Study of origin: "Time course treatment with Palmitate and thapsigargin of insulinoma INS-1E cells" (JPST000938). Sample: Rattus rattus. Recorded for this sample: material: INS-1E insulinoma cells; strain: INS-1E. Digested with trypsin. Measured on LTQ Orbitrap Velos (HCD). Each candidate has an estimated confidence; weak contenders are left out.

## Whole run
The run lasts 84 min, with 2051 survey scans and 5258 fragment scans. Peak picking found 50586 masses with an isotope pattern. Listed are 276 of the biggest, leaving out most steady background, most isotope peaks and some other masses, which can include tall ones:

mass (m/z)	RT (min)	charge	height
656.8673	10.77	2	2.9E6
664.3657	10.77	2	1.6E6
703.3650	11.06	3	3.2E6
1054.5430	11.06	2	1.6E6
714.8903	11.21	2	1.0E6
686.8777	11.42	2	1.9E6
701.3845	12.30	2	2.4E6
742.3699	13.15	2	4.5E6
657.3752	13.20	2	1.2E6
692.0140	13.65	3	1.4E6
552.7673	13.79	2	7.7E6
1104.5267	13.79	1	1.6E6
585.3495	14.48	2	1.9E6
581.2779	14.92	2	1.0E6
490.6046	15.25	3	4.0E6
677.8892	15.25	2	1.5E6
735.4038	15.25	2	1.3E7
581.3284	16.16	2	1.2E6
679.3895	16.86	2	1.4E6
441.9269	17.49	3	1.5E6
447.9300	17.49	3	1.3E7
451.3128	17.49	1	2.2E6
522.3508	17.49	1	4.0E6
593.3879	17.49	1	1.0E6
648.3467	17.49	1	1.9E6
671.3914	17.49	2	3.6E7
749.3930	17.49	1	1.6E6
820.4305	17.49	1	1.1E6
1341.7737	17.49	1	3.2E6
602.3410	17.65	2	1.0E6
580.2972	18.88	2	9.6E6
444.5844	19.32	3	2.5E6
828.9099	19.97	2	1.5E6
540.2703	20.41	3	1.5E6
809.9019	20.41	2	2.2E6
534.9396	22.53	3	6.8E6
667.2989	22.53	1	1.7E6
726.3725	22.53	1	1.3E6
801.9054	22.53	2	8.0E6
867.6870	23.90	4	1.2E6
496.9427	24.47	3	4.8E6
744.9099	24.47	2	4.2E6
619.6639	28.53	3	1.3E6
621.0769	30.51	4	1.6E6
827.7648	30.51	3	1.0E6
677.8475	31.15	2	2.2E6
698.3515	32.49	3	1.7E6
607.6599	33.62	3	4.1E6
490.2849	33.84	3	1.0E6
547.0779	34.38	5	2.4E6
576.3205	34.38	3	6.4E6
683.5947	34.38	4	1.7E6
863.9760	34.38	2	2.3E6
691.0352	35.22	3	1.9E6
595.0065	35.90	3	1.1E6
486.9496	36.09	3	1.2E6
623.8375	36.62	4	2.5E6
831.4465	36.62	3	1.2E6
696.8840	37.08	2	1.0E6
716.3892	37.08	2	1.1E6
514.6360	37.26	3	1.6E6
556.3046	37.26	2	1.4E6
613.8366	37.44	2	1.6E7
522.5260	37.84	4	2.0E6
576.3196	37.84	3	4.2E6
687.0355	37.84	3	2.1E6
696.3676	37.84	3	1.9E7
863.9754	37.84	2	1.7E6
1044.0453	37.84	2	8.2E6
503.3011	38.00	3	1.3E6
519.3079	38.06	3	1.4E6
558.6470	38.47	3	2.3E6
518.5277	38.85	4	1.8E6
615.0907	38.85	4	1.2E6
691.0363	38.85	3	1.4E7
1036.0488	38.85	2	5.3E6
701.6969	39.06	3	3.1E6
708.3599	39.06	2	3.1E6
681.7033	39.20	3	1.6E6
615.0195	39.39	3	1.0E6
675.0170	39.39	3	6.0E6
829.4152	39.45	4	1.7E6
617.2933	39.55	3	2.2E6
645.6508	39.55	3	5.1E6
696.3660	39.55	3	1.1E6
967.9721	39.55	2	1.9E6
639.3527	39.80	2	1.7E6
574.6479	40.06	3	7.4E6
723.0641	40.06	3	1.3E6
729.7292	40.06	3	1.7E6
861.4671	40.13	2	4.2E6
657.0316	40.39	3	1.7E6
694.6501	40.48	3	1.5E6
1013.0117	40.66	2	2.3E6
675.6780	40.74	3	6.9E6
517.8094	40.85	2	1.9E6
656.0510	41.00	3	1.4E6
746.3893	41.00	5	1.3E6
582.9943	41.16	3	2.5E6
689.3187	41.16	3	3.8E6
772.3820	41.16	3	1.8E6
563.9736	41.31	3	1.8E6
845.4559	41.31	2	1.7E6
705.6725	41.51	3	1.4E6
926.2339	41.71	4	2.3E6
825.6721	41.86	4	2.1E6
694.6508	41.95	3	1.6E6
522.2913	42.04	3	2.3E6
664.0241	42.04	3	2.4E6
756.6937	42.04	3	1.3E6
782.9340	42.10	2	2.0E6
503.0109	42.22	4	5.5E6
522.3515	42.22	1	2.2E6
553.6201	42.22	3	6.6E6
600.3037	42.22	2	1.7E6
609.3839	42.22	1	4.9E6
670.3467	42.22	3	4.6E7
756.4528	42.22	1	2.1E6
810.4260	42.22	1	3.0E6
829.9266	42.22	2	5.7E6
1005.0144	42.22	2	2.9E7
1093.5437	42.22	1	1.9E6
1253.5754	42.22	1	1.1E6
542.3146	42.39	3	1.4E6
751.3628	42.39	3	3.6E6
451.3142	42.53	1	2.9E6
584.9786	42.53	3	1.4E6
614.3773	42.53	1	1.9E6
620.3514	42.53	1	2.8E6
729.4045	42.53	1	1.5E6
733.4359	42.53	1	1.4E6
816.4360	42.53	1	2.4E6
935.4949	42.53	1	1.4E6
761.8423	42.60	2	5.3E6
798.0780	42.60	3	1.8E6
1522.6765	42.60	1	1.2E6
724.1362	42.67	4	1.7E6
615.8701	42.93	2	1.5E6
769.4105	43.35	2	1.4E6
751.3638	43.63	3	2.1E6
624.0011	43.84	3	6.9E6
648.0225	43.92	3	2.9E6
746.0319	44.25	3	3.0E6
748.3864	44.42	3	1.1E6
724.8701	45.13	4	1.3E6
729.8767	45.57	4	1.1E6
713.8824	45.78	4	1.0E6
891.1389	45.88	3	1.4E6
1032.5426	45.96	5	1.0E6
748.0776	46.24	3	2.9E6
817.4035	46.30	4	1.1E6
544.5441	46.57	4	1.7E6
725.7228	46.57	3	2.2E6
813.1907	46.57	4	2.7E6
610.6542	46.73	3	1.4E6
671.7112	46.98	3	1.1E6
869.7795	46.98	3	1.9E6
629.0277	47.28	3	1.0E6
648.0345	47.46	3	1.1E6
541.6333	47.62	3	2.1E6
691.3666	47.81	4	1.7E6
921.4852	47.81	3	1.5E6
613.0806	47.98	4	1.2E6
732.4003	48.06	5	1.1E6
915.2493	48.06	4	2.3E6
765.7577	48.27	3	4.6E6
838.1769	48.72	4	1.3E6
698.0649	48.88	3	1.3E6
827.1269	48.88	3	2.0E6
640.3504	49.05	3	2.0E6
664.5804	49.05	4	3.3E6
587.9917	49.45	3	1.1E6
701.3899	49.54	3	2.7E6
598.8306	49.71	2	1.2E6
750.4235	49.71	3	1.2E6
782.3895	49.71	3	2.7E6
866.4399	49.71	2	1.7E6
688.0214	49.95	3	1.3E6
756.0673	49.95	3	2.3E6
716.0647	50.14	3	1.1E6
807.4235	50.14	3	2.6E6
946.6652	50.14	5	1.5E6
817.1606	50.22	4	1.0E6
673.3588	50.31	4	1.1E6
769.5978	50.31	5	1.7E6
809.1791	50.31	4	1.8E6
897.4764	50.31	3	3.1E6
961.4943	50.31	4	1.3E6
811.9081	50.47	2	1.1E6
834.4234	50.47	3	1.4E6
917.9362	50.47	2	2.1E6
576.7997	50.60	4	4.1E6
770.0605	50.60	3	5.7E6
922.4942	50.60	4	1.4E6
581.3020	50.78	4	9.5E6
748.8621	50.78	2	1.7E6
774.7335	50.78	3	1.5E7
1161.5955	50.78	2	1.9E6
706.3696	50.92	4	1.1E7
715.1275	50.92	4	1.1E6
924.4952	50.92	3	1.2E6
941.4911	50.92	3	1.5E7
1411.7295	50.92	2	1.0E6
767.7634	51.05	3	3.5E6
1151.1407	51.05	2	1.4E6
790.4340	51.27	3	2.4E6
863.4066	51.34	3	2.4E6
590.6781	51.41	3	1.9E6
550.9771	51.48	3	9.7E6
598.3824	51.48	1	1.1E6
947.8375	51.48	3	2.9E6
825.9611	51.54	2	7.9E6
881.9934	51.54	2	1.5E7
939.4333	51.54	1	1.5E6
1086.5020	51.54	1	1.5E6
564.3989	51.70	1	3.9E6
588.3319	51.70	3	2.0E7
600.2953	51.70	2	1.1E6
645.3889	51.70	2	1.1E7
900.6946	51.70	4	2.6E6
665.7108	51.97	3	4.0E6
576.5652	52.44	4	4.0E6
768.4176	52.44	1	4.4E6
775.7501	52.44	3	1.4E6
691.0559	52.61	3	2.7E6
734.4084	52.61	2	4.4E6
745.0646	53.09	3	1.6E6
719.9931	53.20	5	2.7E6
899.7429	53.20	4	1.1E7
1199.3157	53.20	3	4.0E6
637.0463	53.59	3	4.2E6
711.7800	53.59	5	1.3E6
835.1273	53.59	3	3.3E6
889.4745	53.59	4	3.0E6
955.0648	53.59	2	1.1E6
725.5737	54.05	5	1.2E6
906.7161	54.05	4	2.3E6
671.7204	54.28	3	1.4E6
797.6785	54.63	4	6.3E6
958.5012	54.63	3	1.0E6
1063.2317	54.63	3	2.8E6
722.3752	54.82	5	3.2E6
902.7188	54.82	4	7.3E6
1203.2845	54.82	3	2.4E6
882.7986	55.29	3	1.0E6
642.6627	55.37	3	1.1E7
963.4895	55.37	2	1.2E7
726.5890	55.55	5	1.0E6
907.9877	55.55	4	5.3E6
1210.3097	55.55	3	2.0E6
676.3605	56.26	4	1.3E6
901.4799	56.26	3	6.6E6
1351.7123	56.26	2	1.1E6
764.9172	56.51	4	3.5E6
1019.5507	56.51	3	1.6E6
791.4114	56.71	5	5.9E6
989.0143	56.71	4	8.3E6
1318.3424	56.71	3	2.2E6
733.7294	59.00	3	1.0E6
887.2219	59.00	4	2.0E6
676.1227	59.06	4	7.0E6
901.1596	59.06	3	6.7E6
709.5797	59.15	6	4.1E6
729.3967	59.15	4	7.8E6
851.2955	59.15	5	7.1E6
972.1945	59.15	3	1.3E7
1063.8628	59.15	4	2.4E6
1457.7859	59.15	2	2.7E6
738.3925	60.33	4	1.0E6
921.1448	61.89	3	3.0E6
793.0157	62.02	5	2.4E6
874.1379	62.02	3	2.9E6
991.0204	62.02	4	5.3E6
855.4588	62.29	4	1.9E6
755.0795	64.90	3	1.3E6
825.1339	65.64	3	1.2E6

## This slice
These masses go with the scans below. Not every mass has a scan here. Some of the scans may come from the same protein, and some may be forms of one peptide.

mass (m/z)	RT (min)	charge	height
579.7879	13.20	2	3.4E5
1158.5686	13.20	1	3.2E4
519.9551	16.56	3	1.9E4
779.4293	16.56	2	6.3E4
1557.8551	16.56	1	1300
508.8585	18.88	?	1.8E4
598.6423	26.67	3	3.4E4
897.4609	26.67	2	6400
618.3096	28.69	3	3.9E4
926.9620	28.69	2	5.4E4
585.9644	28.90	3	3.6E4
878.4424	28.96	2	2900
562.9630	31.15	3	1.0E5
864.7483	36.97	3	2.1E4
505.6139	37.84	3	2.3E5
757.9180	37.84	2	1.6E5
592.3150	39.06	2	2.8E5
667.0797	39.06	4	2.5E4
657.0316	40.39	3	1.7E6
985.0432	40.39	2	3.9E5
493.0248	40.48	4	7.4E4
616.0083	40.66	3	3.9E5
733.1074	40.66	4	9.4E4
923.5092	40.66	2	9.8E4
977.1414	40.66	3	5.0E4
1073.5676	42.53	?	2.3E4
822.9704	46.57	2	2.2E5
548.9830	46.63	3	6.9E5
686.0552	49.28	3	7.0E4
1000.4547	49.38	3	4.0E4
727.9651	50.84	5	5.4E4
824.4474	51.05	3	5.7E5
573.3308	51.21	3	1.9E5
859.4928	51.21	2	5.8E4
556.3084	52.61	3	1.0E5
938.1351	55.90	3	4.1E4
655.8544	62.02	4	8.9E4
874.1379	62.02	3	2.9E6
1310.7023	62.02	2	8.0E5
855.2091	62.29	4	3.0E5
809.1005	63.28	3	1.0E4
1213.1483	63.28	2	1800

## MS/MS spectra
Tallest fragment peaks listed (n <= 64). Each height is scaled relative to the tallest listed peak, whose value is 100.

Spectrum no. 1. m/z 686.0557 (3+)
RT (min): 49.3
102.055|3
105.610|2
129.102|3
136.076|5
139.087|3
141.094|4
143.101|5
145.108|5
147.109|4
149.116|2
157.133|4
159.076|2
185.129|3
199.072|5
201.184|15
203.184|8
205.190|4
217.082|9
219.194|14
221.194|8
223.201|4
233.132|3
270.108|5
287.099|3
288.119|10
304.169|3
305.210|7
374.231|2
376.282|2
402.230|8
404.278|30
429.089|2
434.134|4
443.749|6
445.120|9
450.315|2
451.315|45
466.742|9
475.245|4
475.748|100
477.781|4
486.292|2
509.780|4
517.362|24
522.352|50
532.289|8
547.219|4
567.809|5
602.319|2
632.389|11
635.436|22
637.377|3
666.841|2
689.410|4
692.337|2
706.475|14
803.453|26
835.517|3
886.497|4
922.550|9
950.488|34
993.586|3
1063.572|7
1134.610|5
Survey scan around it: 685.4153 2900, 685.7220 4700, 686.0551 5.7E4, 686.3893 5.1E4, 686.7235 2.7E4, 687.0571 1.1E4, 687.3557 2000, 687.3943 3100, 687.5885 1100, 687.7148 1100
Proposed peptide: [+304.2054]-VLN[+0.9840]GNM[+15.9949]LASEALAK[+304.2054] - high
Source protein: inositol-1,4-bisphosphate 1-phosphatase (Inpp1, A0ABK0LV86, Rattus norvegicus)
Assignments: 522.35 is y2+ | 451.32 is y1+ | 950.49 is b6+ | 404.28 is b1+ | 803.45 is b5+ | 517.36 is b2+ | 635.44 is y3+ | 706.48 is y4+ | 632.39 is b3+ | 288.12 is int. ASE | 922.55 is y6+ | 217.08 is int. SE | 305.21 is intact tag | 1063.57 is b7+ | 270.11 is int. ASE-H2O | 199.07 is int. SE-H2O | 1134.61 is b8+ | 434.13 is int. N[+0.9840]GNM[+15.9949] | 689.41 is b4+ | 157.13 is int. LA-CO | 886.50 is b6-CH4SO+ | 835.52 is y5+ | 185.13 is int. LA | 102.06 is immonium E | 287.10 is int. N[+0.9840]GN | 993.59 is y7+ | 159.08 is int. AS | 376.28 is a1+

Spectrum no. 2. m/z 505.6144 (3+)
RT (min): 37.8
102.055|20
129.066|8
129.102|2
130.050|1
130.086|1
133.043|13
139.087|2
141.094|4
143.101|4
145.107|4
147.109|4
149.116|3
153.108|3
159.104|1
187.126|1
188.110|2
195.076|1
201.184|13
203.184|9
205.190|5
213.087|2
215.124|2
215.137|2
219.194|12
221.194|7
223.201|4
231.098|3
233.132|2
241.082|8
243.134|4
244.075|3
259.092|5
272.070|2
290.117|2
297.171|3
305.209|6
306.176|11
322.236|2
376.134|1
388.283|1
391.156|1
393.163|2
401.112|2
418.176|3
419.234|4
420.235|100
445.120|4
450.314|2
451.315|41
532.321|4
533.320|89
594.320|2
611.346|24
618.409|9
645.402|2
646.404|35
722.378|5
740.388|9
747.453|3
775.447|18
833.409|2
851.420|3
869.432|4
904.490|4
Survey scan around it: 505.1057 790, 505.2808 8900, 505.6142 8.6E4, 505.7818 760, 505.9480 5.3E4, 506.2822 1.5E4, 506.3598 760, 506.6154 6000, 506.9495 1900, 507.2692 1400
Proposed peptide: [+304.2054]-DLLEEC[+57.0215]K[+304.2054] - high
Source protein: Ubiquitin carboxyl-terminal hydrolase 7 (Usp7, Q4VSI4, Rattus norvegicus)
Assignments: 420.24 is b1+ | 533.32 is b2+ | 451.32 is y1+ | 646.40 is b3+ | 611.35 is y2+ | 102.06 is immonium E | 775.45 is b4+ | 133.04 is immonium C(cam) | 306.18 is y2++ | 740.39 is y3+ | 618.41 is a3+ | 241.08 is int. EE-H2O | 305.21 is intact tag | 259.09 is int. EE | 722.38 is y3-H2O+ | 869.43 is y4+ | 243.13 is int. LE | 904.49 is b5+ | 851.42 is y4-H2O+ | 747.45 is a4+ | 231.10 is int. EE-CO | 215.14 is int. LE-CO | 594.32 is y2-NH3+

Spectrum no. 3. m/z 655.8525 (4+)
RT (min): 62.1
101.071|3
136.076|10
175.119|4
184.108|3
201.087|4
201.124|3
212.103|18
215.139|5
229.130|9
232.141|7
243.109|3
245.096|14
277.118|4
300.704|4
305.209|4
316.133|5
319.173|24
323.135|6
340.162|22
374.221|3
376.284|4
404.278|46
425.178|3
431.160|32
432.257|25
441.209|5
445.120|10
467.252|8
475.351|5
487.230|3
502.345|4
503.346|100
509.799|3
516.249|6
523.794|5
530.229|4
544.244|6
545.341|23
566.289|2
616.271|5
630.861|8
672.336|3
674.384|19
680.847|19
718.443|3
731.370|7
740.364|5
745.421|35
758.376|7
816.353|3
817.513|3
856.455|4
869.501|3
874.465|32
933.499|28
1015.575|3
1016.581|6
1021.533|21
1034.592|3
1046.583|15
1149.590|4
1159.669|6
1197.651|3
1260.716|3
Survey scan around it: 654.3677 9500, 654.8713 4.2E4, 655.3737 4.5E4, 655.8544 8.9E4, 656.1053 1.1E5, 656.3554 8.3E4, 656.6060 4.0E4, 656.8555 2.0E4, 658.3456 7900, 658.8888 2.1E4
Proposed peptide: [+304.2054]-VVPM[+15.9949]ADIITPNQFEAELLSGR - high
Source protein: Pyridoxal kinase (Pdxk, O35331, Rattus norvegicus)
Assignments: 503.35 is b2+ | 404.28 is b1+ | 745.42 is y7+ | 431.16 is int. PM[+15.9949]AD | 874.47 is y8+ | 933.50 is b6+ | 432.26 is y4+ | 319.17 is y3+ | 545.34 is y5+ | 340.16 is int. PNQ | 1021.53 is y9+ | 680.85 is y12++ | 674.38 is y6+ | 212.10 is int. PN | 1046.58 is b7+ | 245.10 is int. PM[+15.9949] | 232.14 is y2+ | 731.37 is y13++ | 544.24 is int. PM[+15.9949]ADI | 1159.67 is b8+ | 475.35 is a2+ | 441.21 is int. TPNQ | 316.13 is int. PM[+15.9949]A | 616.27 is int. PNQFE | 215.14 is int. IT | 376.28 is a1+ | 856.46 is y8-H2O+ | 201.09 is int. EA | 175.12 is y1+ | 277.12 is int. FE | 1149.59 is y10+ | 305.21 is intact tag | 869.50 is b6-CH4SO+ | 672.34 is y12-NH3++ | 487.23 is int. PNQF | 201.12 is int. LS | 1260.72 is b9+ | 101.07 is immonium Q | 243.11 is int. NQ | 184.11 is int. PN-CO | 566.29 is y10-H2O++

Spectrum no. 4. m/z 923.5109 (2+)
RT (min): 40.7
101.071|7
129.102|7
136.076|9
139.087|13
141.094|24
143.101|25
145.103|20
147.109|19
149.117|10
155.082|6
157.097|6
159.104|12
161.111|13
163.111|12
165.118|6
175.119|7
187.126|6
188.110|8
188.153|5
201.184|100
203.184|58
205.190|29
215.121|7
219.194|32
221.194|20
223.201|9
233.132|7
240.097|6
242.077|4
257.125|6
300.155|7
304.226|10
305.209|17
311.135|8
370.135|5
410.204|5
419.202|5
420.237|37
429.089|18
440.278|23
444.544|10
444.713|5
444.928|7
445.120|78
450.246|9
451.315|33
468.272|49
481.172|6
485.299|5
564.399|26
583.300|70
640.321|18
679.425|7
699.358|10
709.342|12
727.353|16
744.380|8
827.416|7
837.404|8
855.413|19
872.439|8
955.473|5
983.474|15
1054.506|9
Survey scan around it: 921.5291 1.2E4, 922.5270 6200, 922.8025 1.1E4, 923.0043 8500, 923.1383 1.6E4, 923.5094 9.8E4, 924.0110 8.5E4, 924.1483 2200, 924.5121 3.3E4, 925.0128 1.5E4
Proposed peptide: [+304.2054]-YDGSQQALDLK[+304.2054] - high
Source protein: Nuclear RNA export factor 1 (Nxf1, O88984, Rattus norvegicus)
Assignments: 583.30 is b2+ | 468.27 is b1+ | 451.32 is y1+ | 564.40 is y2+ | 440.28 is a1+ | 855.41 is b5+ | 640.32 is b3+ | 305.21 is intact tag | 727.35 is b4+ | 983.47 is b6+ | 709.34 is b4-H2O+ | 699.36 is a4+ | 136.08 is immonium Y | 1054.51 is b7+ | 837.40 is b5-H2O+ | 827.42 is a5+ | 101.07 is immonium Q | 300.16 is int. ALD | 679.43 is y3+ | 955.47 is a6+

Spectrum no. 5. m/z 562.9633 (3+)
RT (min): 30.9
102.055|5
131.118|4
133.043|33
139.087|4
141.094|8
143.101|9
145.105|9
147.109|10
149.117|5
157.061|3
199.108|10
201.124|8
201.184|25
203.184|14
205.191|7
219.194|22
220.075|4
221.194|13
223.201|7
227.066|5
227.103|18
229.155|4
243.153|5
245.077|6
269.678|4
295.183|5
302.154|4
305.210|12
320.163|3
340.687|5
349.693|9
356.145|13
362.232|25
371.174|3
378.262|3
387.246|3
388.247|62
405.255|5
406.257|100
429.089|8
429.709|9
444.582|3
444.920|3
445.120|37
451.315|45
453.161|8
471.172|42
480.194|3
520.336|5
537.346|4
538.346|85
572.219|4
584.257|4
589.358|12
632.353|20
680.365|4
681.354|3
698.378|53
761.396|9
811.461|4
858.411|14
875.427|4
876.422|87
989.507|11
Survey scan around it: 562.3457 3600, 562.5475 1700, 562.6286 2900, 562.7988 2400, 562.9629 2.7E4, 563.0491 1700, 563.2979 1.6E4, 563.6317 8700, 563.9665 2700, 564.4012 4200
Proposed peptide: [+304.2054]-TPEEDLC[+57.0215]SK[+304.2054] - high
Source protein: Large ribosomal subunit protein bL28m (Mrpl28, A0A8I6AFT9, Rattus norvegicus)
Assignments: 406.26 is b1+ | 876.42 is b5+ | 538.35 is y2+ | 698.38 is y3+ | 451.32 is y1+ | 471.17 is int. PEED | 133.04 is immonium C(cam) | 632.35 is b3+ | 227.10 is int. PE | 858.41 is b5-H2O+ | 356.15 is int. PEE | 305.21 is intact tag | 989.51 is b6+ | 199.11 is int. PE-CO | 761.40 is b4+ | 349.69 is y3++ | 245.08 is int. ED | 340.69 is y3-H2O++ | 227.07 is int. ED-H2O | 102.06 is immonium E | 520.34 is y2-H2O+ | 811.46 is y4+ | 584.26 is int. PEEDL | 680.37 is y3-H2O+ | 269.68 is y2++ | 378.26 is a1+ | 681.35 is y3-NH3+

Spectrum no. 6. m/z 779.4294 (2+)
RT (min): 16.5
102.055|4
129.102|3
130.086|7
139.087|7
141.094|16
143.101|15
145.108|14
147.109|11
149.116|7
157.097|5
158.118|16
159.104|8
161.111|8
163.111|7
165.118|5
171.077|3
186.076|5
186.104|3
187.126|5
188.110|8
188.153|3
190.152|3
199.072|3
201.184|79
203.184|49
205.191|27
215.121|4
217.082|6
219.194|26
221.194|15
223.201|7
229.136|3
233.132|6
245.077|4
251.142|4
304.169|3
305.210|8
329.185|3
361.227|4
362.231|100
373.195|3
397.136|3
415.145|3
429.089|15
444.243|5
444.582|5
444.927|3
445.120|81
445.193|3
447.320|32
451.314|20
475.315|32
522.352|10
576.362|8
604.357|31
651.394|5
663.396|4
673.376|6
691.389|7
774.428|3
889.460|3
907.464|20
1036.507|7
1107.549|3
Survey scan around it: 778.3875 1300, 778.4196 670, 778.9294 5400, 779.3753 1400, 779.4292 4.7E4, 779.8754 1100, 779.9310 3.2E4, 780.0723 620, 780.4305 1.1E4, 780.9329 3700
Proposed peptide: [+304.2054]-GIESTDEAK[+304.2054] - high
Source protein: Conserved oligomeric Golgi complex subunit 4 (Cog4, A6IZ72, Rattus norvegicus)
Assignments: 362.23 is b1+ | 475.32 is b2+ | 447.32 is a2+ | 604.36 is b3+ | 907.46 is b6+ | 451.31 is y1+ | 522.35 is y2+ | 305.21 is intact tag | 576.36 is a3+ | 691.39 is b4+ | 1036.51 is b7+ | 673.38 is b4-H2O+ | 651.39 is y3+ | 102.06 is immonium E | 663.40 is a4+ | 889.46 is b6-H2O+ | 774.43 is b5-H2O+ | 1107.55 is b8+

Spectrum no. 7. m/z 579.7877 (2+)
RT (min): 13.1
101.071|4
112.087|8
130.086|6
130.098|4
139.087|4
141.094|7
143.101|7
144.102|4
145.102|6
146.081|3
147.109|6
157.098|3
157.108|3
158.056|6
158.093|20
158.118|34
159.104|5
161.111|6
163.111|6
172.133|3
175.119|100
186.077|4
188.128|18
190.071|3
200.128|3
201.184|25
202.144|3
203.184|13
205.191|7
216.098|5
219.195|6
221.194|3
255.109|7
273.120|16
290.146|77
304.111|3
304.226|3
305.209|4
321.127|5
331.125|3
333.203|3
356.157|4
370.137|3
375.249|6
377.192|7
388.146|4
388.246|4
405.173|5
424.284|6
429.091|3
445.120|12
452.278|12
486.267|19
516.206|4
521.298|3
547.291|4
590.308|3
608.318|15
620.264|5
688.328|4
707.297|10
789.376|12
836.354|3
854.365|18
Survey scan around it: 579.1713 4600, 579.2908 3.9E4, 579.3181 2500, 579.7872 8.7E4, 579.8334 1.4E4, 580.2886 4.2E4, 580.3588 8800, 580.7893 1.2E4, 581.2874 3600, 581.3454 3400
Proposed peptide: [+304.2054]-FSSQDDR - high
Source protein: PNN interacting serine and arginine rich protein (Pnisr, F1MAQ8, Rattus norvegicus)
Assignments: 175.12 is y1+ | 290.15 is y2+ | 158.09 is y1-NH3+ | 273.12 is y2-NH3+ | 452.28 is b1+ | 707.30 is y6+ | 112.09 is immonium R-NH3 | 424.28 is a1+ | 620.26 is y5+ | 216.10 is int. SQ | 405.17 is y3+ | 388.15 is y3-NH3+ | 305.21 is intact tag | 516.21 is y4-NH3+ | 101.07 is immonium Q | 521.30 is b2-H2O+ | 331.13 is int. SQD | 157.11 is y1-H2O+

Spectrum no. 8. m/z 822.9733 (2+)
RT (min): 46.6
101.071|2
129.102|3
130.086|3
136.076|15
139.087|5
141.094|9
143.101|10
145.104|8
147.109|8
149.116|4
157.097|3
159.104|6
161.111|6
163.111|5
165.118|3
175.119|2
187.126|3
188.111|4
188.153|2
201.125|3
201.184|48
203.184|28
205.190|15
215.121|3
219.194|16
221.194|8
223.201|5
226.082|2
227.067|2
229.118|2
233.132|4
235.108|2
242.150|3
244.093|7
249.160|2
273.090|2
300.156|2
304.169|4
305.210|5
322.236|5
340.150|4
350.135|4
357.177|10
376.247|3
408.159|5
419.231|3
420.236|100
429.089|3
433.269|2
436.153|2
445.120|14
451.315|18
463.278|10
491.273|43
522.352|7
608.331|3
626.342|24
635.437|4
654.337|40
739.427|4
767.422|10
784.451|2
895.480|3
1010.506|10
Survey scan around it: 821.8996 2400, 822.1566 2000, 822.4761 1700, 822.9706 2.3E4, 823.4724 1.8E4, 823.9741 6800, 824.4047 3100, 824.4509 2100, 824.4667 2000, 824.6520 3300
Proposed peptide: [+304.2054]-DAYLQDLAK[+304.2054] - high
Source protein: Surfeit 6 (Surf6, Q5BJZ4, Rattus norvegicus)
Assignments: 420.24 is b1+ | 491.27 is b2+ | 654.34 is b3+ | 626.34 is a3+ | 451.32 is y1+ | 136.08 is immonium Y | 767.42 is b4+ | 357.18 is int. LQD | 463.28 is a2+ | 1010.51 is b6+ | 522.35 is y2+ | 244.09 is int. QD | 305.21 is intact tag | 635.44 is y3+ | 739.43 is a4+ | 895.48 is b5+ | 242.15 is int. LQ | 201.13 is int. DL-CO | 235.11 is int. AY | 229.12 is int. DL | 101.07 is immonium Q | 300.16 is int. DLA

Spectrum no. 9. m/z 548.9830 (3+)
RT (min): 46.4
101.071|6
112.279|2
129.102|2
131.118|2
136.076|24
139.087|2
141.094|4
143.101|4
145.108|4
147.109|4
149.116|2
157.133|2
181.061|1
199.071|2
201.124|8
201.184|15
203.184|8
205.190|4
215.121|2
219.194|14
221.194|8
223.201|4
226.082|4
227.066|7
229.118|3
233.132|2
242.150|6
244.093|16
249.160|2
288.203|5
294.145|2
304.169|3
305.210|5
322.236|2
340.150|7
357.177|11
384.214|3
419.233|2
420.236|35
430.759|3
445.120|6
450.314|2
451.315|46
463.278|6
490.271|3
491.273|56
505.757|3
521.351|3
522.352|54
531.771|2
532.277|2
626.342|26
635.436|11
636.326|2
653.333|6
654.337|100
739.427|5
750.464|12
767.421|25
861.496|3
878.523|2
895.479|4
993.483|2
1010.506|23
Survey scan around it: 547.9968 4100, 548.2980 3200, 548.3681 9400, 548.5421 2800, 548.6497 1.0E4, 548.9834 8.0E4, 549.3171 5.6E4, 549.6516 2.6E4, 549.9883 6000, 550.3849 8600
The same neutral mass as scan 8, in a different charge state and at about the same time. The peaks in common include scan 8's b2+, b3+, b4+, b5+, b6+, y1+, y2+ and y3+.
Proposed peptide: [+304.2054]-DAYLQDLAK[+304.2054] - high
Source protein: Surfeit 6 (Surf6, Q5BJZ4, Rattus norvegicus)
Assignments: 654.34 is b3+ | 491.27 is b2+ | 522.35 is y2+ | 451.32 is y1+ | 420.24 is b1+ | 626.34 is a3+ | 767.42 is b4+ | 136.08 is immonium Y | 1010.51 is b6+ | 244.09 is int. QD | 750.46 is y4+ | 357.18 is int. LQD | 635.44 is y3+ | 201.12 is int. DL-CO | 101.07 is immonium Q | 242.15 is int. LQ | 463.28 is a2+ | 739.43 is a4+ | 305.21 is intact tag | 895.48 is b5+ | 861.50 is y5-NH3+ | 430.76 is y5-H2O++ | 229.12 is int. DL | 993.48 is b6-NH3+ | 636.33 is b3-H2O+ | 878.52 is y5+

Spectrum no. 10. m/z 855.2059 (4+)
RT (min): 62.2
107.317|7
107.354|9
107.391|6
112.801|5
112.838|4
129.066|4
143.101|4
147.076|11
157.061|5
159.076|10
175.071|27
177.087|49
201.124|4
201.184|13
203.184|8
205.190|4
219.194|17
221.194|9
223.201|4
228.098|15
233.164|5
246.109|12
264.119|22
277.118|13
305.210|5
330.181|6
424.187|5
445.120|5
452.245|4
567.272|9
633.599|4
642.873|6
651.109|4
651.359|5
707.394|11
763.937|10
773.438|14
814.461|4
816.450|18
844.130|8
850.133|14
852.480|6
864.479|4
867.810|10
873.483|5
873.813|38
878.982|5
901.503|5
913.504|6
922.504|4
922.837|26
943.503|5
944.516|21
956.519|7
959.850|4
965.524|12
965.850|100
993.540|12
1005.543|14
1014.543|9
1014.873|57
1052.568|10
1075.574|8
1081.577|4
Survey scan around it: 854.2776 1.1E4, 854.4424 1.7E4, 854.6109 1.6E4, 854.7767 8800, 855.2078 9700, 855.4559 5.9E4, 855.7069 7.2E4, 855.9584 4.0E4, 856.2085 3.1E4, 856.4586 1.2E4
Proposed peptide: unknown

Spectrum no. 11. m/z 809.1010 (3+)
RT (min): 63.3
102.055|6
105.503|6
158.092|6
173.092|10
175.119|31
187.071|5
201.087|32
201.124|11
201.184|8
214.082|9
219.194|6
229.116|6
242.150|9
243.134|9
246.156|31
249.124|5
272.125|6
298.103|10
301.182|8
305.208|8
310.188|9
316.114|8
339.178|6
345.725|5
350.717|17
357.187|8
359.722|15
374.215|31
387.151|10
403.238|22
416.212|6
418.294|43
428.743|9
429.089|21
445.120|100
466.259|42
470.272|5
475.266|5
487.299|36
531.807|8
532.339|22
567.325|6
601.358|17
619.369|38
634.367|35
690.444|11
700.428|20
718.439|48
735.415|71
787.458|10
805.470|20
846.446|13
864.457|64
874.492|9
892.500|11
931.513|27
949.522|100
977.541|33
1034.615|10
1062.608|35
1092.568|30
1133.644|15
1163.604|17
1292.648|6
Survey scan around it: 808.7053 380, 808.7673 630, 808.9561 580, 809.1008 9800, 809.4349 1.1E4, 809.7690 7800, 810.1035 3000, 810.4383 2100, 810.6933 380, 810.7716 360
Proposed peptide: [+304.2054]-INSVSSGLAEADLETFLQAR - high
Source protein: Citramalyl-CoA lyase, mitochondrial (Clybl, Q5I0K3, Rattus norvegicus)
Assignments: 949.52 is b7+ | 735.42 is y6+ | 864.46 is y7+ | 718.44 is b4+ | 418.29 is b1+ | 619.37 is b3+ | 487.30 is y4+ | 1062.61 is b8+ | 634.37 is y5+ | 977.54 is y8+ | 201.09 is int. AE | 374.22 is y3+ | 175.12 is y1+ | 246.16 is y2+ | 1092.57 is y9+ | 931.51 is b7-H2O+ | 532.34 is b2+ | 805.47 is b5+ | 700.43 is b4-H2O+ | 1163.60 is y10+ | 601.36 is b3-H2O+ | 1133.64 is b9+ | 846.45 is y7-H2O+ | 892.50 is b6+ | 201.12 is int. DL-CO | 690.44 is a4+ | 787.46 is b5-H2O+ | 173.09 is int. AE-CO | 298.10 is int. EAD-H2O | 1034.62 is a8+ | 387.15 is int. AEAD | 242.15 is int. LQ | 243.13 is int. LE | 874.49 is b6-H2O+ | 357.19 is y3-NH3+ | 316.11 is int. EAD | 305.21 is intact tag | 102.06 is immonium E | 158.09 is y1-NH3+ | 1292.65 is y11+ | 272.13 is int. AEA | 229.12 is int. DL | 249.12 is int. TF | 187.07 is int. AD | 470.27 is y4-NH3+

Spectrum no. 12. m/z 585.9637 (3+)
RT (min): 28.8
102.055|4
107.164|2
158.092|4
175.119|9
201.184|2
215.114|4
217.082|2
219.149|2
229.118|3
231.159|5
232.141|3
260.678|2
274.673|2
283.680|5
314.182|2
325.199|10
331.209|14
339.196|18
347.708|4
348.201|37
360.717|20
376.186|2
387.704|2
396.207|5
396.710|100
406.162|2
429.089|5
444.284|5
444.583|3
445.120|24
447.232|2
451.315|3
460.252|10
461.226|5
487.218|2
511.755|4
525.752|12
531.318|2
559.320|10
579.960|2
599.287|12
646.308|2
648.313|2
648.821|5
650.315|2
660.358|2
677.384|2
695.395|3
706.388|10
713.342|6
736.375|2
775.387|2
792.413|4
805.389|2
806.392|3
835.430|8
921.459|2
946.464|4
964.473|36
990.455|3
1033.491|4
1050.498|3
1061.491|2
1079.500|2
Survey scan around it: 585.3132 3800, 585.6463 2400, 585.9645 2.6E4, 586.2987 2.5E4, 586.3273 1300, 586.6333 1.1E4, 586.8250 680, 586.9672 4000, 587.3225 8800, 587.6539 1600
Proposed peptide: [+304.2054]-RSEN[+0.9840]EEFVEVGR - high
Source protein: cAMP-dependent protein kinase type I-alpha regulatory subunit (Prkar1a, P09456, Rattus norvegicus)
Assignments: 396.71 is b4++ | 964.47 is y8+ | 339.20 is b3++ | 331.21 is y3+ | 525.75 is b6++ | 599.29 is b7++ | 706.39 is y6+ | 559.32 is y5+ | 460.25 is y4+ | 175.12 is y1+ | 835.43 is y7+ | 713.34 is b9++ | 461.23 is b5++ | 231.16 is b1++ | 648.82 is b8++ | 946.46 is y8-H2O+ | 158.09 is y1-NH3+ | 792.41 is b4+ | 102.06 is immonium E | 215.11 is y2-NH3+ | 232.14 is y2+ | 1050.50 is b6+ | 229.12 is int. VE | 660.36 is b3-NH3+ | 531.32 is b2-NH3+ | 1079.50 is y9+ | 314.18 is y3-NH3+ | 775.39 is b4-NH3+ | 406.16 is int. EEF | 217.08 is int. SE | 677.38 is b3+ | 1061.49 is y9-H2O+ | 921.46 is b5+ | 376.19 is int. EFV | 387.70 is b4-H2O++ | 274.67 is b2++ | 579.96 is p-H2O+++

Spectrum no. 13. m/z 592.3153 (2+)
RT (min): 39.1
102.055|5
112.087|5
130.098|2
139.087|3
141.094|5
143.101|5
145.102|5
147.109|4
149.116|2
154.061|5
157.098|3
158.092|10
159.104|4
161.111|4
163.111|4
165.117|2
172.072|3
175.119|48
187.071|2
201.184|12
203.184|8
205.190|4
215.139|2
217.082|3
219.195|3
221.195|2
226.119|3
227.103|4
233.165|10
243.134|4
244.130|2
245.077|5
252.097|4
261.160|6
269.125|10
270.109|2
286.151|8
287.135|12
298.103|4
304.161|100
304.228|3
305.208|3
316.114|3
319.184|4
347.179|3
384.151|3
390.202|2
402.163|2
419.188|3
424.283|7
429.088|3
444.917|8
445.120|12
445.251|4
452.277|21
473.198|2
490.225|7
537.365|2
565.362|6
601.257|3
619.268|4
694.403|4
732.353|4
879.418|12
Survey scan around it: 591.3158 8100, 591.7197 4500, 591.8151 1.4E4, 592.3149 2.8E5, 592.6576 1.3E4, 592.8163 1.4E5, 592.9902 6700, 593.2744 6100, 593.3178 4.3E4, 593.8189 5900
Proposed peptide: [+304.2054]-FLEADER - high
Source protein: Geranylgeranyl transferase type-2 subunit alpha (Rabggta, Q08602, Rattus norvegicus)
Assignments: 304.16 is y2+ | 175.12 is y1+ | 452.28 is b1+ | 287.14 is y2-NH3+ | 158.09 is y1-NH3+ | 286.15 is y2-H2O+ | 490.23 is y4+ | 424.28 is a1+ | 565.36 is b2+ | 102.06 is immonium E | 112.09 is immonium R-NH3 | 245.08 is int. DE | 243.13 is int. LE | 694.40 is b3+ | 732.35 is y6+ | 298.10 is int. EAD-H2O | 619.27 is y5+ | 305.21 is intact tag | 601.26 is y5-H2O+ | 217.08 is int. DE-CO | 419.19 is y3+ | 316.11 is int. EAD | 187.07 is int. AD | 215.14 is int. LE-CO | 537.37 is a2+ | 402.16 is y3-NH3+ | 473.20 is y4-NH3+

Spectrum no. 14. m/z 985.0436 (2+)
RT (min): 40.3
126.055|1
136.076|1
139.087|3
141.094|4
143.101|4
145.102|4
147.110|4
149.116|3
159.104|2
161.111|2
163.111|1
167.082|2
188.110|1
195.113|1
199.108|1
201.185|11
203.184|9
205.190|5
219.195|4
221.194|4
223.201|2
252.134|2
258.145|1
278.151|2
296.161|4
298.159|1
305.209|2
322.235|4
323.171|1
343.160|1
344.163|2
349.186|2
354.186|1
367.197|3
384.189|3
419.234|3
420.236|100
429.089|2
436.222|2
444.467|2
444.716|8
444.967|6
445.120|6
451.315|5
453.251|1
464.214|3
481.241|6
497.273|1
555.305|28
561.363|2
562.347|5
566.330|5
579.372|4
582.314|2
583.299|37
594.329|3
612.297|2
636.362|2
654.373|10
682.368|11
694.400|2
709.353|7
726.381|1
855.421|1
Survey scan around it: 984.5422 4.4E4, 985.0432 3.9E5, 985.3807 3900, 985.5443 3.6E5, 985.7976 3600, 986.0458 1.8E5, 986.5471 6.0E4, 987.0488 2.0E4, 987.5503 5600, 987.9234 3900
Proposed peptide: [+304.2054]-DYVPPTANLDQK[+304.2054] - high
Source protein: Staphylococcal nuclease domain-containing protein 1 (Snd1, Q66X93, Rattus norvegicus)
Assignments: 420.24 is b1+ | 583.30 is b2+ | 555.31 is a2+ | 682.37 is b3+ | 654.37 is a3+ | 481.24 is int. PPTAN | 451.32 is y1+ | 562.35 is y2-NH3+ | 579.37 is y2+ | 296.16 is int. PPT | 594.33 is int. PPTANL | 367.20 is int. PPTA | 384.19 is int. PTAN | 305.21 is intact tag | 694.40 is y3+ | 561.36 is y2-H2O+ | 612.30 is int. PTANLD | 278.15 is int. PPT-H2O | 199.11 is int. PT | 195.11 is int. PP | 136.08 is immonium Y | 343.16 is int. NLD | 497.27 is int. PTANL

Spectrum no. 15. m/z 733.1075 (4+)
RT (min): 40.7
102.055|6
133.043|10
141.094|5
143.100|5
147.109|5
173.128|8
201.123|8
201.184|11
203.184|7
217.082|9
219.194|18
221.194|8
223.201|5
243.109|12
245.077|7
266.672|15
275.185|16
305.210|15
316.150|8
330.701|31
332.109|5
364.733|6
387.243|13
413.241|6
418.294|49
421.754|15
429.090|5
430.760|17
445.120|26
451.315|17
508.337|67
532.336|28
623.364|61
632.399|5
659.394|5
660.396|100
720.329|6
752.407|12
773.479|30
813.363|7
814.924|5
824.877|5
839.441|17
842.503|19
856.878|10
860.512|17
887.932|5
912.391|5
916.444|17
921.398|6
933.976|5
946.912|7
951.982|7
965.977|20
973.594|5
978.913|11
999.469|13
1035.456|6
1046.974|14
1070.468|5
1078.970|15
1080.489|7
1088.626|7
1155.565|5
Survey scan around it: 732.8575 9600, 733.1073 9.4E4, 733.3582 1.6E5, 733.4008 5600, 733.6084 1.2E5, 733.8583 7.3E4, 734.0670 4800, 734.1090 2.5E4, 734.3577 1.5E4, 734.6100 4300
Proposed peptide: [+304.2054]-INQISLDESGEHM[+15.9949]GVC[+57.0215]SEDGK[+304.2054] - high
Source protein: Vacuolar protein sorting-associated protein 41 homolog (Vps41, A0A8I5ZWM9, Rattus norvegicus)
Assignments: 660.40 is b3+ | 508.34 is y2+ | 623.36 is y3+ | 418.29 is b1+ | 773.48 is b4+ | 532.34 is b2+ | 965.98 is b15++ | 842.50 is b5-H2O+ | 451.32 is y1+ | 839.44 is y5+ | 916.44 is b14++ | 860.51 is b5+ | 1078.97 is y17++ | 305.21 is intact tag | 1046.97 is y17-CH4SO++ | 999.47 is y6+ | 243.11 is int. NQ | 752.41 is y4+ | 978.91 is y15++ | 856.88 is y13++ | 133.04 is immonium C(cam) | 217.08 is int. ES | 316.15 is int. SLD | 173.13 is int. IS-CO | 201.12 is int. IS | 245.08 is int. DE | 1088.63 is b7+ | 813.36 is y12++ | 946.91 is y15-CH4SO++ | 102.06 is immonium E | 921.40 is y14++ | 720.33 is y10++ | 1035.46 is y16++ | 332.11 is int. DES | 887.93 is b13++ | 1070.47 is y17-NH3++ | 912.39 is y14-H2O++ | 824.88 is y13-CH4SO++ | 1155.57 is y8+ | 632.40 is a3+ | 973.59 is b6+

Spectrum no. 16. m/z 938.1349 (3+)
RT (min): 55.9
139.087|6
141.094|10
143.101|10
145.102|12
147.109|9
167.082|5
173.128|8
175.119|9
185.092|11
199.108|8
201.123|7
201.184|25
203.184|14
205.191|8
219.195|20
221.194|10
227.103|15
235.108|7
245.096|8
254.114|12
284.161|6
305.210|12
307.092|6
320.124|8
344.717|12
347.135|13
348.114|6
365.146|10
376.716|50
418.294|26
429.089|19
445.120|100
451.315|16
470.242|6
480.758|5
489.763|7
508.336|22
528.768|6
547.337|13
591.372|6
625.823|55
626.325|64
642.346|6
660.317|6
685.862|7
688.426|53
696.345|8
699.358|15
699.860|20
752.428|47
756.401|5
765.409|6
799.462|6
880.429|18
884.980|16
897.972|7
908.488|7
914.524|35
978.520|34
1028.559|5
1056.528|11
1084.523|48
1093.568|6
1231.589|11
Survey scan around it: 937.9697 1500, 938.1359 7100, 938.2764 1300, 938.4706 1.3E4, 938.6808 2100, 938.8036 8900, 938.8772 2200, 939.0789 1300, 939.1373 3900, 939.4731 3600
Proposed peptide: [+304.2054]-LEW[+31.9898]DGFFSTTVTNPEPM[+15.9949]GK[+304.2054] - medium; alternatively [+304.2054]-LEW[+31.9898]DGFFSTTVTNPEP[+15.9949]MGK[+304.2054] - very low
The site of the modification is ambiguous.
Source protein: DNA (cytosine-5)-methyltransferase 1 (Dnmt1, Q9Z330, Rattus norvegicus)
Assignments (first sequence): 688.43 is y4-CH4SO+ | 376.72 is y4++ | 1084.52 is b6+ | 752.43 is y4+ | 914.52 is y6-CH4SO+ | 978.52 is y6+ | 418.29 is b1+ | 508.34 is y2+ | 880.43 is b4+ | 451.32 is y1+ | 547.34 is b2+ | 305.21 is intact tag | 344.72 is y4-CH4SO++ | 1231.59 is b7+ | 1056.53 is a6+ | 320.12 is int. DGF | 489.76 is y6++ | 765.41 is b3+ | 591.37 is y3-CH4SO+ | 1028.56 is y7-CH4SO+ | 480.76 is y6-H2O++

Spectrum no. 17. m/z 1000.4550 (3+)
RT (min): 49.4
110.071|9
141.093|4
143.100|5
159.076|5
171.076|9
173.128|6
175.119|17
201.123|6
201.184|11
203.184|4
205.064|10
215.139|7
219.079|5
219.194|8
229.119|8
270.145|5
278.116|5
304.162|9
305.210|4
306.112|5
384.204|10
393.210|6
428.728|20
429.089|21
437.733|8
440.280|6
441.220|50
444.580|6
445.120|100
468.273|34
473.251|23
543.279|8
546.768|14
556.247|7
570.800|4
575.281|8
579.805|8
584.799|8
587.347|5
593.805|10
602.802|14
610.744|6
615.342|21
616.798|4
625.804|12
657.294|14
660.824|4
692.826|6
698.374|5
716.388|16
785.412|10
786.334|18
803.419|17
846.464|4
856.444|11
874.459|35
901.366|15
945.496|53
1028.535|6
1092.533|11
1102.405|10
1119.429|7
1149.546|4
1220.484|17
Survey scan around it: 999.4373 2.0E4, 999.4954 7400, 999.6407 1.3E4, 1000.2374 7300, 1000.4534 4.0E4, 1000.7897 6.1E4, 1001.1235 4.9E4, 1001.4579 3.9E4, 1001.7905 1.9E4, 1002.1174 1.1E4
Proposed peptide: [+304.2054]-YFTSAAM[+15.9949]GTSTVEITW[+31.9898]DETDHER - fairly high
Source protein: ESF1 homolog (Esf1, Q76MT4, Rattus norvegicus)
Assignments: 945.50 is b6+ | 441.22 is y3+ | 874.46 is b5+ | 468.27 is b1+ | 615.34 is b2+ | 786.33 is y6+ | 803.42 is b4+ | 1220.48 is y9+ | 175.12 is y1+ | 716.39 is b3+ | 901.37 is y7+ | 657.29 is y5+ | 856.44 is b5-H2O+ | 1092.53 is b7+ | 205.06 is int. M[+15.9949]G | 785.41 is b4-H2O+ | 1102.41 is y8-NH3+ | 304.16 is y2+ | 110.07 is immonium H | 229.12 is int. VE | 556.25 is y4+ | 215.14 is int. IT | 1119.43 is y8+ | 173.13 is int. TV-CO | 1028.54 is b7-CH4SO+ | 201.12 is int. TV | 440.28 is a1+ | 610.74 is y9++ | 587.35 is a2+ | 698.37 is b3-H2O+ | 306.11 is int. M[+15.9949]GT | 219.08 is int. AM[+15.9949] | 159.08 is int. SA | 846.46 is a5+ | 1149.55 is b8+ | 305.21 is intact tag

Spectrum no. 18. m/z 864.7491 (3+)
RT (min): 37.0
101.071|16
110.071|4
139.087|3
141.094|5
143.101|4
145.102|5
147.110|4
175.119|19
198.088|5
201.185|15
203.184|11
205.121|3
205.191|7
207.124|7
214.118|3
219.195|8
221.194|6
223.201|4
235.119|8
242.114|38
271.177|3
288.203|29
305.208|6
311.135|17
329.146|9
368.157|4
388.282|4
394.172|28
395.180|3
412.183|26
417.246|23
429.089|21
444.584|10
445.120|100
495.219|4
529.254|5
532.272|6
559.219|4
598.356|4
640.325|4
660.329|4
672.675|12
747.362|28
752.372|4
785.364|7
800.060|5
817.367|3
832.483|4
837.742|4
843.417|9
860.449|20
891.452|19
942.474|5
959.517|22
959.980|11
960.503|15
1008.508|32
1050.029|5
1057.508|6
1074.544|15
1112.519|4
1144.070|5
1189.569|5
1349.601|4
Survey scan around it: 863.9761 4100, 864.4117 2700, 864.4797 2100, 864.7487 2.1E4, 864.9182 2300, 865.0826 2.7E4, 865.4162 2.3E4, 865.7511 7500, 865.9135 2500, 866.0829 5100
Proposed peptide: [+42.0106]-AQSTM[+15.9949]PHK[+304.2054]C[+57.0215]DDVLSQDELR - high
Source protein: Ofd1 centriole and centriolar satellite protein (Ofd1, A0A8I6AA62, Rattus norvegicus)
Assignments: 242.11 is b2+ | 1008.51 is y14++ | 288.20 is y2+ | 747.36 is y6+ | 412.18 is b4-H2O+ | 417.25 is y3+ | 959.52 is y8+ | 860.45 is y7+ | 891.45 is y12++ | 175.12 is y1+ | 311.14 is b3-H2O+ | 101.07 is immonium Q | 1074.54 is y9+ | 959.98 is y13++ | 843.42 is y7-NH3+ | 329.15 is b3+ | 235.12 is int. PH | 207.12 is int. PH-CO | 1057.51 is y9-NH3+ | 305.21 is intact tag | 532.27 is y4+ | 942.47 is int. PHK[+304.2054]C[+57.0215]D | 1189.57 is y10+ | 110.07 is immonium H | 660.33 is y5+ | 559.22 is b5-H2O+ | 1349.60 is y11+ | 214.12 is a2+ | 817.37 is b11++ | 271.18 is y2-NH3+

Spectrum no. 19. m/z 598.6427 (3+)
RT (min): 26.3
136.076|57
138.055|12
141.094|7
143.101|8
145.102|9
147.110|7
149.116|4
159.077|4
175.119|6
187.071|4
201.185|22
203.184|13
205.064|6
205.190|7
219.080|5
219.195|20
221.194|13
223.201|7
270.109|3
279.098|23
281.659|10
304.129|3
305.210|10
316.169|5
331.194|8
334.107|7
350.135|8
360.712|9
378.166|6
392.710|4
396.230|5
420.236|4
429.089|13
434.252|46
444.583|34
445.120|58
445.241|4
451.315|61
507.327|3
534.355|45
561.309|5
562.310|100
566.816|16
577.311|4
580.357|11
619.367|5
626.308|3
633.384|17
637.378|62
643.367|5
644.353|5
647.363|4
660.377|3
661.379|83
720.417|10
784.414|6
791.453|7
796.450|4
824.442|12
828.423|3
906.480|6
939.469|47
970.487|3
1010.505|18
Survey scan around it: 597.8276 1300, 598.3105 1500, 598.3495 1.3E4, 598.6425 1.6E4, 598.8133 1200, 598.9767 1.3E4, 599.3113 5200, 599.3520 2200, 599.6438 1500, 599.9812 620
Proposed peptide: [+304.2054]-EQVYDAM[+15.9949]GEK[+304.2054] - high
Source protein: Nuclear autoantigenic sperm protein (Nasp, Q66HD3, Rattus norvegicus)
Assignments: 562.31 is b2+ | 661.38 is b3+ | 637.38 is y3+ | 451.32 is y1+ | 136.08 is immonium Y | 939.47 is b5+ | 434.25 is b1+ | 279.10 is int. YD | 1010.51 is b6+ | 633.38 is a3+ | 824.44 is b4+ | 580.36 is y2+ | 305.21 is intact tag | 720.42 is y4-CH4SO+ | 360.71 is y4-CH4SO++ | 350.14 is int. YDA | 334.11 is int. DAM[+15.9949] | 791.45 is y5-CH4SO+ | 378.17 is int. VYD | 784.41 is y4+ | 906.48 is y6-CH4SO+ | 205.06 is int. M[+15.9949]G | 643.37 is b3-H2O+ | 644.35 is b3-NH3+ | 219.08 is int. AM[+15.9949] | 619.37 is y3-H2O+ | 577.31 is p-CH4SO+++ | 159.08 is int. DA-CO | 187.07 is int. DA | 796.45 is a4+ | 392.71 is y4++

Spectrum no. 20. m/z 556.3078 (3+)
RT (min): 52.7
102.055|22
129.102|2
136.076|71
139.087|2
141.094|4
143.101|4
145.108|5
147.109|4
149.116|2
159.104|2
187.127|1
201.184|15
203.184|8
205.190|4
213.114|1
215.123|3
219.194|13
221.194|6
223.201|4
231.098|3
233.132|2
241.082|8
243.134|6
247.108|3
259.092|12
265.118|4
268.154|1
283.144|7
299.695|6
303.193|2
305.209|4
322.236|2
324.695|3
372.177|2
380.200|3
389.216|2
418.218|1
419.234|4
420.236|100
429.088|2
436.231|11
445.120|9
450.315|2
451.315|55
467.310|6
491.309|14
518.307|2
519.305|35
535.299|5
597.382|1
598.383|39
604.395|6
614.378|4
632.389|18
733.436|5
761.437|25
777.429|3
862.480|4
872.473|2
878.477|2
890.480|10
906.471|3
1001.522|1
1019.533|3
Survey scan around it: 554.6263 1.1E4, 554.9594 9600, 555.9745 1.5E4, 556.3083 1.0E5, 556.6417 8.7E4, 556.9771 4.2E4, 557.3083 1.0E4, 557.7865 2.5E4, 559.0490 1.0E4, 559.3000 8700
Proposed peptide: [+304.2054]-DDLELYYK[+304.2054] - fairly high
Source protein: Conserved oligomeric Golgi complex subunit 2 (Cog2, A6KJ08, Rattus norvegicus)
Assignments: 420.24 is b1+ | 136.08 is immonium Y | 451.32 is y1+ | 102.06 is immonium E | 890.48 is b5+ | 243.13 is int. LE | 614.38 is y2+ | 862.48 is a5+ | 305.21 is intact tag | 777.43 is y3+ | 1019.53 is y5+ | 872.47 is b5-H2O+ | 389.22 is y3++ | 1001.52 is y5-H2O+

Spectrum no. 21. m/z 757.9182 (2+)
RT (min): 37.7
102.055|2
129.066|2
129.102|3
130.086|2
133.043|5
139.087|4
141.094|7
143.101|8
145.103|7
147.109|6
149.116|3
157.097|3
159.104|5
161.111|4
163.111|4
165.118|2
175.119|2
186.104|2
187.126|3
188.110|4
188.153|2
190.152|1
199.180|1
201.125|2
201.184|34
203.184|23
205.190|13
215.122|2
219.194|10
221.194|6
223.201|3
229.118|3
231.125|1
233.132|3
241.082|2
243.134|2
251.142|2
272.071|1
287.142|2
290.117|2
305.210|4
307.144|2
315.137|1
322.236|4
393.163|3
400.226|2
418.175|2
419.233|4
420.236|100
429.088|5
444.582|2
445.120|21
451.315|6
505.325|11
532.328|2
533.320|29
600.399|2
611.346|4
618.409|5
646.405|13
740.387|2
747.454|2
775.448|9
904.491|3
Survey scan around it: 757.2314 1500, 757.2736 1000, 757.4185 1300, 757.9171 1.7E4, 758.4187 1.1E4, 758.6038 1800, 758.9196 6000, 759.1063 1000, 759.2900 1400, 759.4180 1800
The same neutral mass as scan 2, at another charge and at about the same time. Shared peaks include scan 2's b1+, b2+, b3+, b4+, b5+, y1+, y2+ and y3+.
Proposed peptide: [+304.2054]-DLLEEC[+57.0215]K[+304.2054] - high
Source protein: Ubiquitin carboxyl-terminal hydrolase 7 (Usp7, Q4VSI4, Rattus norvegicus)
Assignments: 420.24 is b1+ | 533.32 is b2+ | 646.41 is b3+ | 505.33 is a2+ | 775.45 is b4+ | 451.32 is y1+ | 618.41 is a3+ | 133.04 is immonium C(cam) | 611.35 is y2+ | 305.21 is intact tag | 904.49 is b5+ | 243.13 is int. LE | 747.45 is a4+ | 102.06 is immonium E | 740.39 is y3+

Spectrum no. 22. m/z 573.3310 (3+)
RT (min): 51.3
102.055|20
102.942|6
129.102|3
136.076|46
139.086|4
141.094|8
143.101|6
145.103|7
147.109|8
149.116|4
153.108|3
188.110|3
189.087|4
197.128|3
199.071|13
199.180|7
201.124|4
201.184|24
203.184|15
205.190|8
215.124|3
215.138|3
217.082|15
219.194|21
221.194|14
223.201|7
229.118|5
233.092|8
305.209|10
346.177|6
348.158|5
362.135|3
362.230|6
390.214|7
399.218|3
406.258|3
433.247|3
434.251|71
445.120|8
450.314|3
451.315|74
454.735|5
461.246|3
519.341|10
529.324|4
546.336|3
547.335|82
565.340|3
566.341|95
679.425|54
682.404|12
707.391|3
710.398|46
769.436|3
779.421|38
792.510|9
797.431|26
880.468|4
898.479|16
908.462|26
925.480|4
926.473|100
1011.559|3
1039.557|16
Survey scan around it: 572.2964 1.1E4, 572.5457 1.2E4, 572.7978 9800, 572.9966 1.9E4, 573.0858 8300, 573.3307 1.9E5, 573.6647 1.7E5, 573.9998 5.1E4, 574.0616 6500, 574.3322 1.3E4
Proposed peptide: [+304.2054]-ELYSEILDK[+304.2054] - high
Source protein: Large ribosomal subunit protein bL28m (Mrpl28, A0A8I6AFT9, Rattus norvegicus)
Assignments: 926.47 is b5+ | 566.34 is y2+ | 547.34 is b2+ | 451.32 is y1+ | 434.25 is b1+ | 679.43 is y3+ | 136.08 is immonium Y | 710.40 is b3+ | 779.42 is b4-H2O+ | 908.46 is b5-H2O+ | 797.43 is b4+ | 102.06 is immonium E | 898.48 is a5+ | 1039.56 is b6+ | 217.08 is int. SE | 199.07 is int. SE-H2O | 682.40 is a3+ | 305.21 is intact tag | 519.34 is a2+ | 792.51 is y4+ | 229.12 is int. LD | 201.12 is int. LD-CO | 529.32 is b2-H2O+ | 189.09 is int. SE-CO | 406.26 is a1+ | 769.44 is a4+ | 1011.56 is a6+

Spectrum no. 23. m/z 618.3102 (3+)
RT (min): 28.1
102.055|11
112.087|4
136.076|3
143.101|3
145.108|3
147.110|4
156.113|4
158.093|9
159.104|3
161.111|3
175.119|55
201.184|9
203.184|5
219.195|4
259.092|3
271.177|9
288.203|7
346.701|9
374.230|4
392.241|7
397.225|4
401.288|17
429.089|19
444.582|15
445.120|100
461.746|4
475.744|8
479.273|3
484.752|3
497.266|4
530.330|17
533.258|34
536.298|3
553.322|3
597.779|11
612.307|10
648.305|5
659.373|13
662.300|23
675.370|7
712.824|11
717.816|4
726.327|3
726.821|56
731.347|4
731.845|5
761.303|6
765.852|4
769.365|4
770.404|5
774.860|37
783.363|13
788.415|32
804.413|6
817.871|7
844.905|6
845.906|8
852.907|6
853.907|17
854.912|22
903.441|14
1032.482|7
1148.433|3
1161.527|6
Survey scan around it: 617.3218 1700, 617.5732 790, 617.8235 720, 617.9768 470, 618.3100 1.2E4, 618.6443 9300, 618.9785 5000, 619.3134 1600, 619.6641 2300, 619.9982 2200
Proposed peptide: [+304.2054]-SSGREEDEEELLR - high
Source protein: Actin-binding LIM protein 1 (Ablim1, A0A8I5Y6A1, Rattus norvegicus)
Assignments: 726.82 is b10++ | 175.12 is y1+ | 774.86 is b11-NH3++ | 533.26 is b7++ | 788.42 is y6+ | 662.30 is b9++ | 401.29 is y3+ | 530.33 is y4+ | 903.44 is y7+ | 783.36 is b11++ | 659.37 is y5+ | 597.78 is b8++ | 102.06 is immonium E | 612.31 is p-H2O+++ | 158.09 is y1-NH3+ | 346.70 is b4++ | 271.18 is y2-NH3+ | 475.74 is b6++ | 392.24 is b1+ | 675.37 is b4-NH3+ | 288.20 is y2+ | 1032.48 is y8+ | 1161.53 is y9+ | 804.41 is b5-NH3+ | 770.40 is y6-H2O+ | 731.85 is y12++ 13C | 112.09 is immonium R-NH3 | 731.35 is y12++ | 717.82 is b10-H2O++ | 536.30 is b3+ | 259.09 is int. EE | 479.27 is b2+

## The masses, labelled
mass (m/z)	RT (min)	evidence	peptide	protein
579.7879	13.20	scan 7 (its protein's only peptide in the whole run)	[+304.2054]-FSSQDDR	Pnisr (rests on one peptide)
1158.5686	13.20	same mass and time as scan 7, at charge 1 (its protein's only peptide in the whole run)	[+304.2054]-FSSQDDR	Pnisr (rests on one peptide)
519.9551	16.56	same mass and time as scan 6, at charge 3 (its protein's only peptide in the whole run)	[+304.2054]-GIESTDEAK[+304.2054]	Cog4 (rests on one peptide)
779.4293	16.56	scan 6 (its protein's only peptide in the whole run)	[+304.2054]-GIESTDEAK[+304.2054]	Cog4 (rests on one peptide)
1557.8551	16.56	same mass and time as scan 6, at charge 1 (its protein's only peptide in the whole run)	[+304.2054]-GIESTDEAK[+304.2054]	Cog4 (rests on one peptide)
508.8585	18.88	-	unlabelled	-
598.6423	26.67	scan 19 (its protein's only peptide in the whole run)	[+304.2054]-EQVYDAM[+15.9949]GEK[+304.2054]	Nasp (rests on one peptide)
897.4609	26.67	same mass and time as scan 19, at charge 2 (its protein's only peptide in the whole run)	[+304.2054]-EQVYDAM[+15.9949]GEK[+304.2054]	Nasp (rests on one peptide)
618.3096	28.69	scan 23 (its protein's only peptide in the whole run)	[+304.2054]-SSGREEDEEELLR	Ablim1 (rests on one peptide)
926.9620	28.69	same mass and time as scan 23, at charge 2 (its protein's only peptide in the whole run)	[+304.2054]-SSGREEDEEELLR	Ablim1 (rests on one peptide)
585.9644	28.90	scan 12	[+304.2054]-RSEN[+0.9840]EEFVEVGR	Prkar1a
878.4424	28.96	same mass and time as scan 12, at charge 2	[+304.2054]-RSEN[+0.9840]EEFVEVGR	Prkar1a
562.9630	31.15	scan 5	[+304.2054]-TPEEDLC[+57.0215]SK[+304.2054]	Mrpl28
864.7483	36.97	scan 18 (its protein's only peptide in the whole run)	[+42.0106]-AQSTM[+15.9949]PHK[+304.2054]C[+57.0215]DDVLSQDELR	Ofd1 (rests on one peptide)
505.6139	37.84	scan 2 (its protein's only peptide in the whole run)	[+304.2054]-DLLEEC[+57.0215]K[+304.2054]	Usp7 (rests on one peptide)
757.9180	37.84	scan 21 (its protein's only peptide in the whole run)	[+304.2054]-DLLEEC[+57.0215]K[+304.2054]	Usp7 (rests on one peptide)
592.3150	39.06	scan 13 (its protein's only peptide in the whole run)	[+304.2054]-FLEADER	Rabggta (rests on one peptide)
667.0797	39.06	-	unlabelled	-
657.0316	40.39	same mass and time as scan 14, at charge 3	[+304.2054]-DYVPPTANLDQK[+304.2054]	Snd1
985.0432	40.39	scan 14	[+304.2054]-DYVPPTANLDQK[+304.2054]	Snd1
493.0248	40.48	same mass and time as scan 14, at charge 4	[+304.2054]-DYVPPTANLDQK[+304.2054]	Snd1
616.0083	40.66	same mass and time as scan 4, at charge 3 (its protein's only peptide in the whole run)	[+304.2054]-YDGSQQALDLK[+304.2054]	Nxf1 (rests on one peptide)
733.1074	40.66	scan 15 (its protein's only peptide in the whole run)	[+304.2054]-INQISLDESGEHM[+15.9949]GVC[+57.0215]SEDGK[+304.2054]	Vps41 (rests on one peptide)
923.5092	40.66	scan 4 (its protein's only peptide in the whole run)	[+304.2054]-YDGSQQALDLK[+304.2054]	Nxf1 (rests on one peptide)
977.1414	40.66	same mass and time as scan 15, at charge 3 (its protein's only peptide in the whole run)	[+304.2054]-INQISLDESGEHM[+15.9949]GVC[+57.0215]SEDGK[+304.2054]	Vps41 (rests on one peptide)
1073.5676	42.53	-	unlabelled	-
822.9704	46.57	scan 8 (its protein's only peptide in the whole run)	[+304.2054]-DAYLQDLAK[+304.2054]	Surf6 (rests on one peptide)
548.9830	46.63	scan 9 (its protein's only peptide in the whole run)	[+304.2054]-DAYLQDLAK[+304.2054]	Surf6 (rests on one peptide)
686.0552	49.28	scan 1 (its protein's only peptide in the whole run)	[+304.2054]-VLN[+0.9840]GNM[+15.9949]LASEALAK[+304.2054]	Inpp1 (rests on one peptide)
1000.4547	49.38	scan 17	[+304.2054]-YFTSAAM[+15.9949]GTSTVEITW[+31.9898]DETDHER	Esf1
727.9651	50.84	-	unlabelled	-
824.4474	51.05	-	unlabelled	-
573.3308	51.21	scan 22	[+304.2054]-ELYSEILDK[+304.2054]	Mrpl28
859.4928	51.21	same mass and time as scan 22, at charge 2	[+304.2054]-ELYSEILDK[+304.2054]	Mrpl28
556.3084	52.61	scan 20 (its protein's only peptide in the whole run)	[+304.2054]-DDLELYYK[+304.2054]	Cog2 (rests on one peptide)
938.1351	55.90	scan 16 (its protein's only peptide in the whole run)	[+304.2054]-LEW[+31.9898]DGFFSTTVTNPEPM[+15.9949]GK[+304.2054] (site uncertain)	Dnmt1 (rests on one peptide)
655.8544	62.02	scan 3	[+304.2054]-VVPM[+15.9949]ADIITPNQFEAELLSGR	Pdxk
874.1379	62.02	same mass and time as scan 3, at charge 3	[+304.2054]-VVPM[+15.9949]ADIITPNQFEAELLSGR	Pdxk
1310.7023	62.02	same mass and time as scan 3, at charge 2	[+304.2054]-VVPM[+15.9949]ADIITPNQFEAELLSGR	Pdxk
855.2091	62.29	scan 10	unlabelled	-
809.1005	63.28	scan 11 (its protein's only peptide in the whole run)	[+304.2054]-INSVSSGLAEADLETFLQAR	Clybl (rests on one peptide)
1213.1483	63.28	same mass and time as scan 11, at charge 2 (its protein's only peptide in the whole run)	[+304.2054]-INSVSSGLAEADLETFLQAR	Clybl (rests on one peptide)

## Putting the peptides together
- Scans 5 and 22: 2 peptides of Large ribosomal subunit protein bL28m (Mrpl28, A0A8I6AFT9, Rattus norvegicus). These scans cover residues 113-121 and 148-156 of its 356 residues.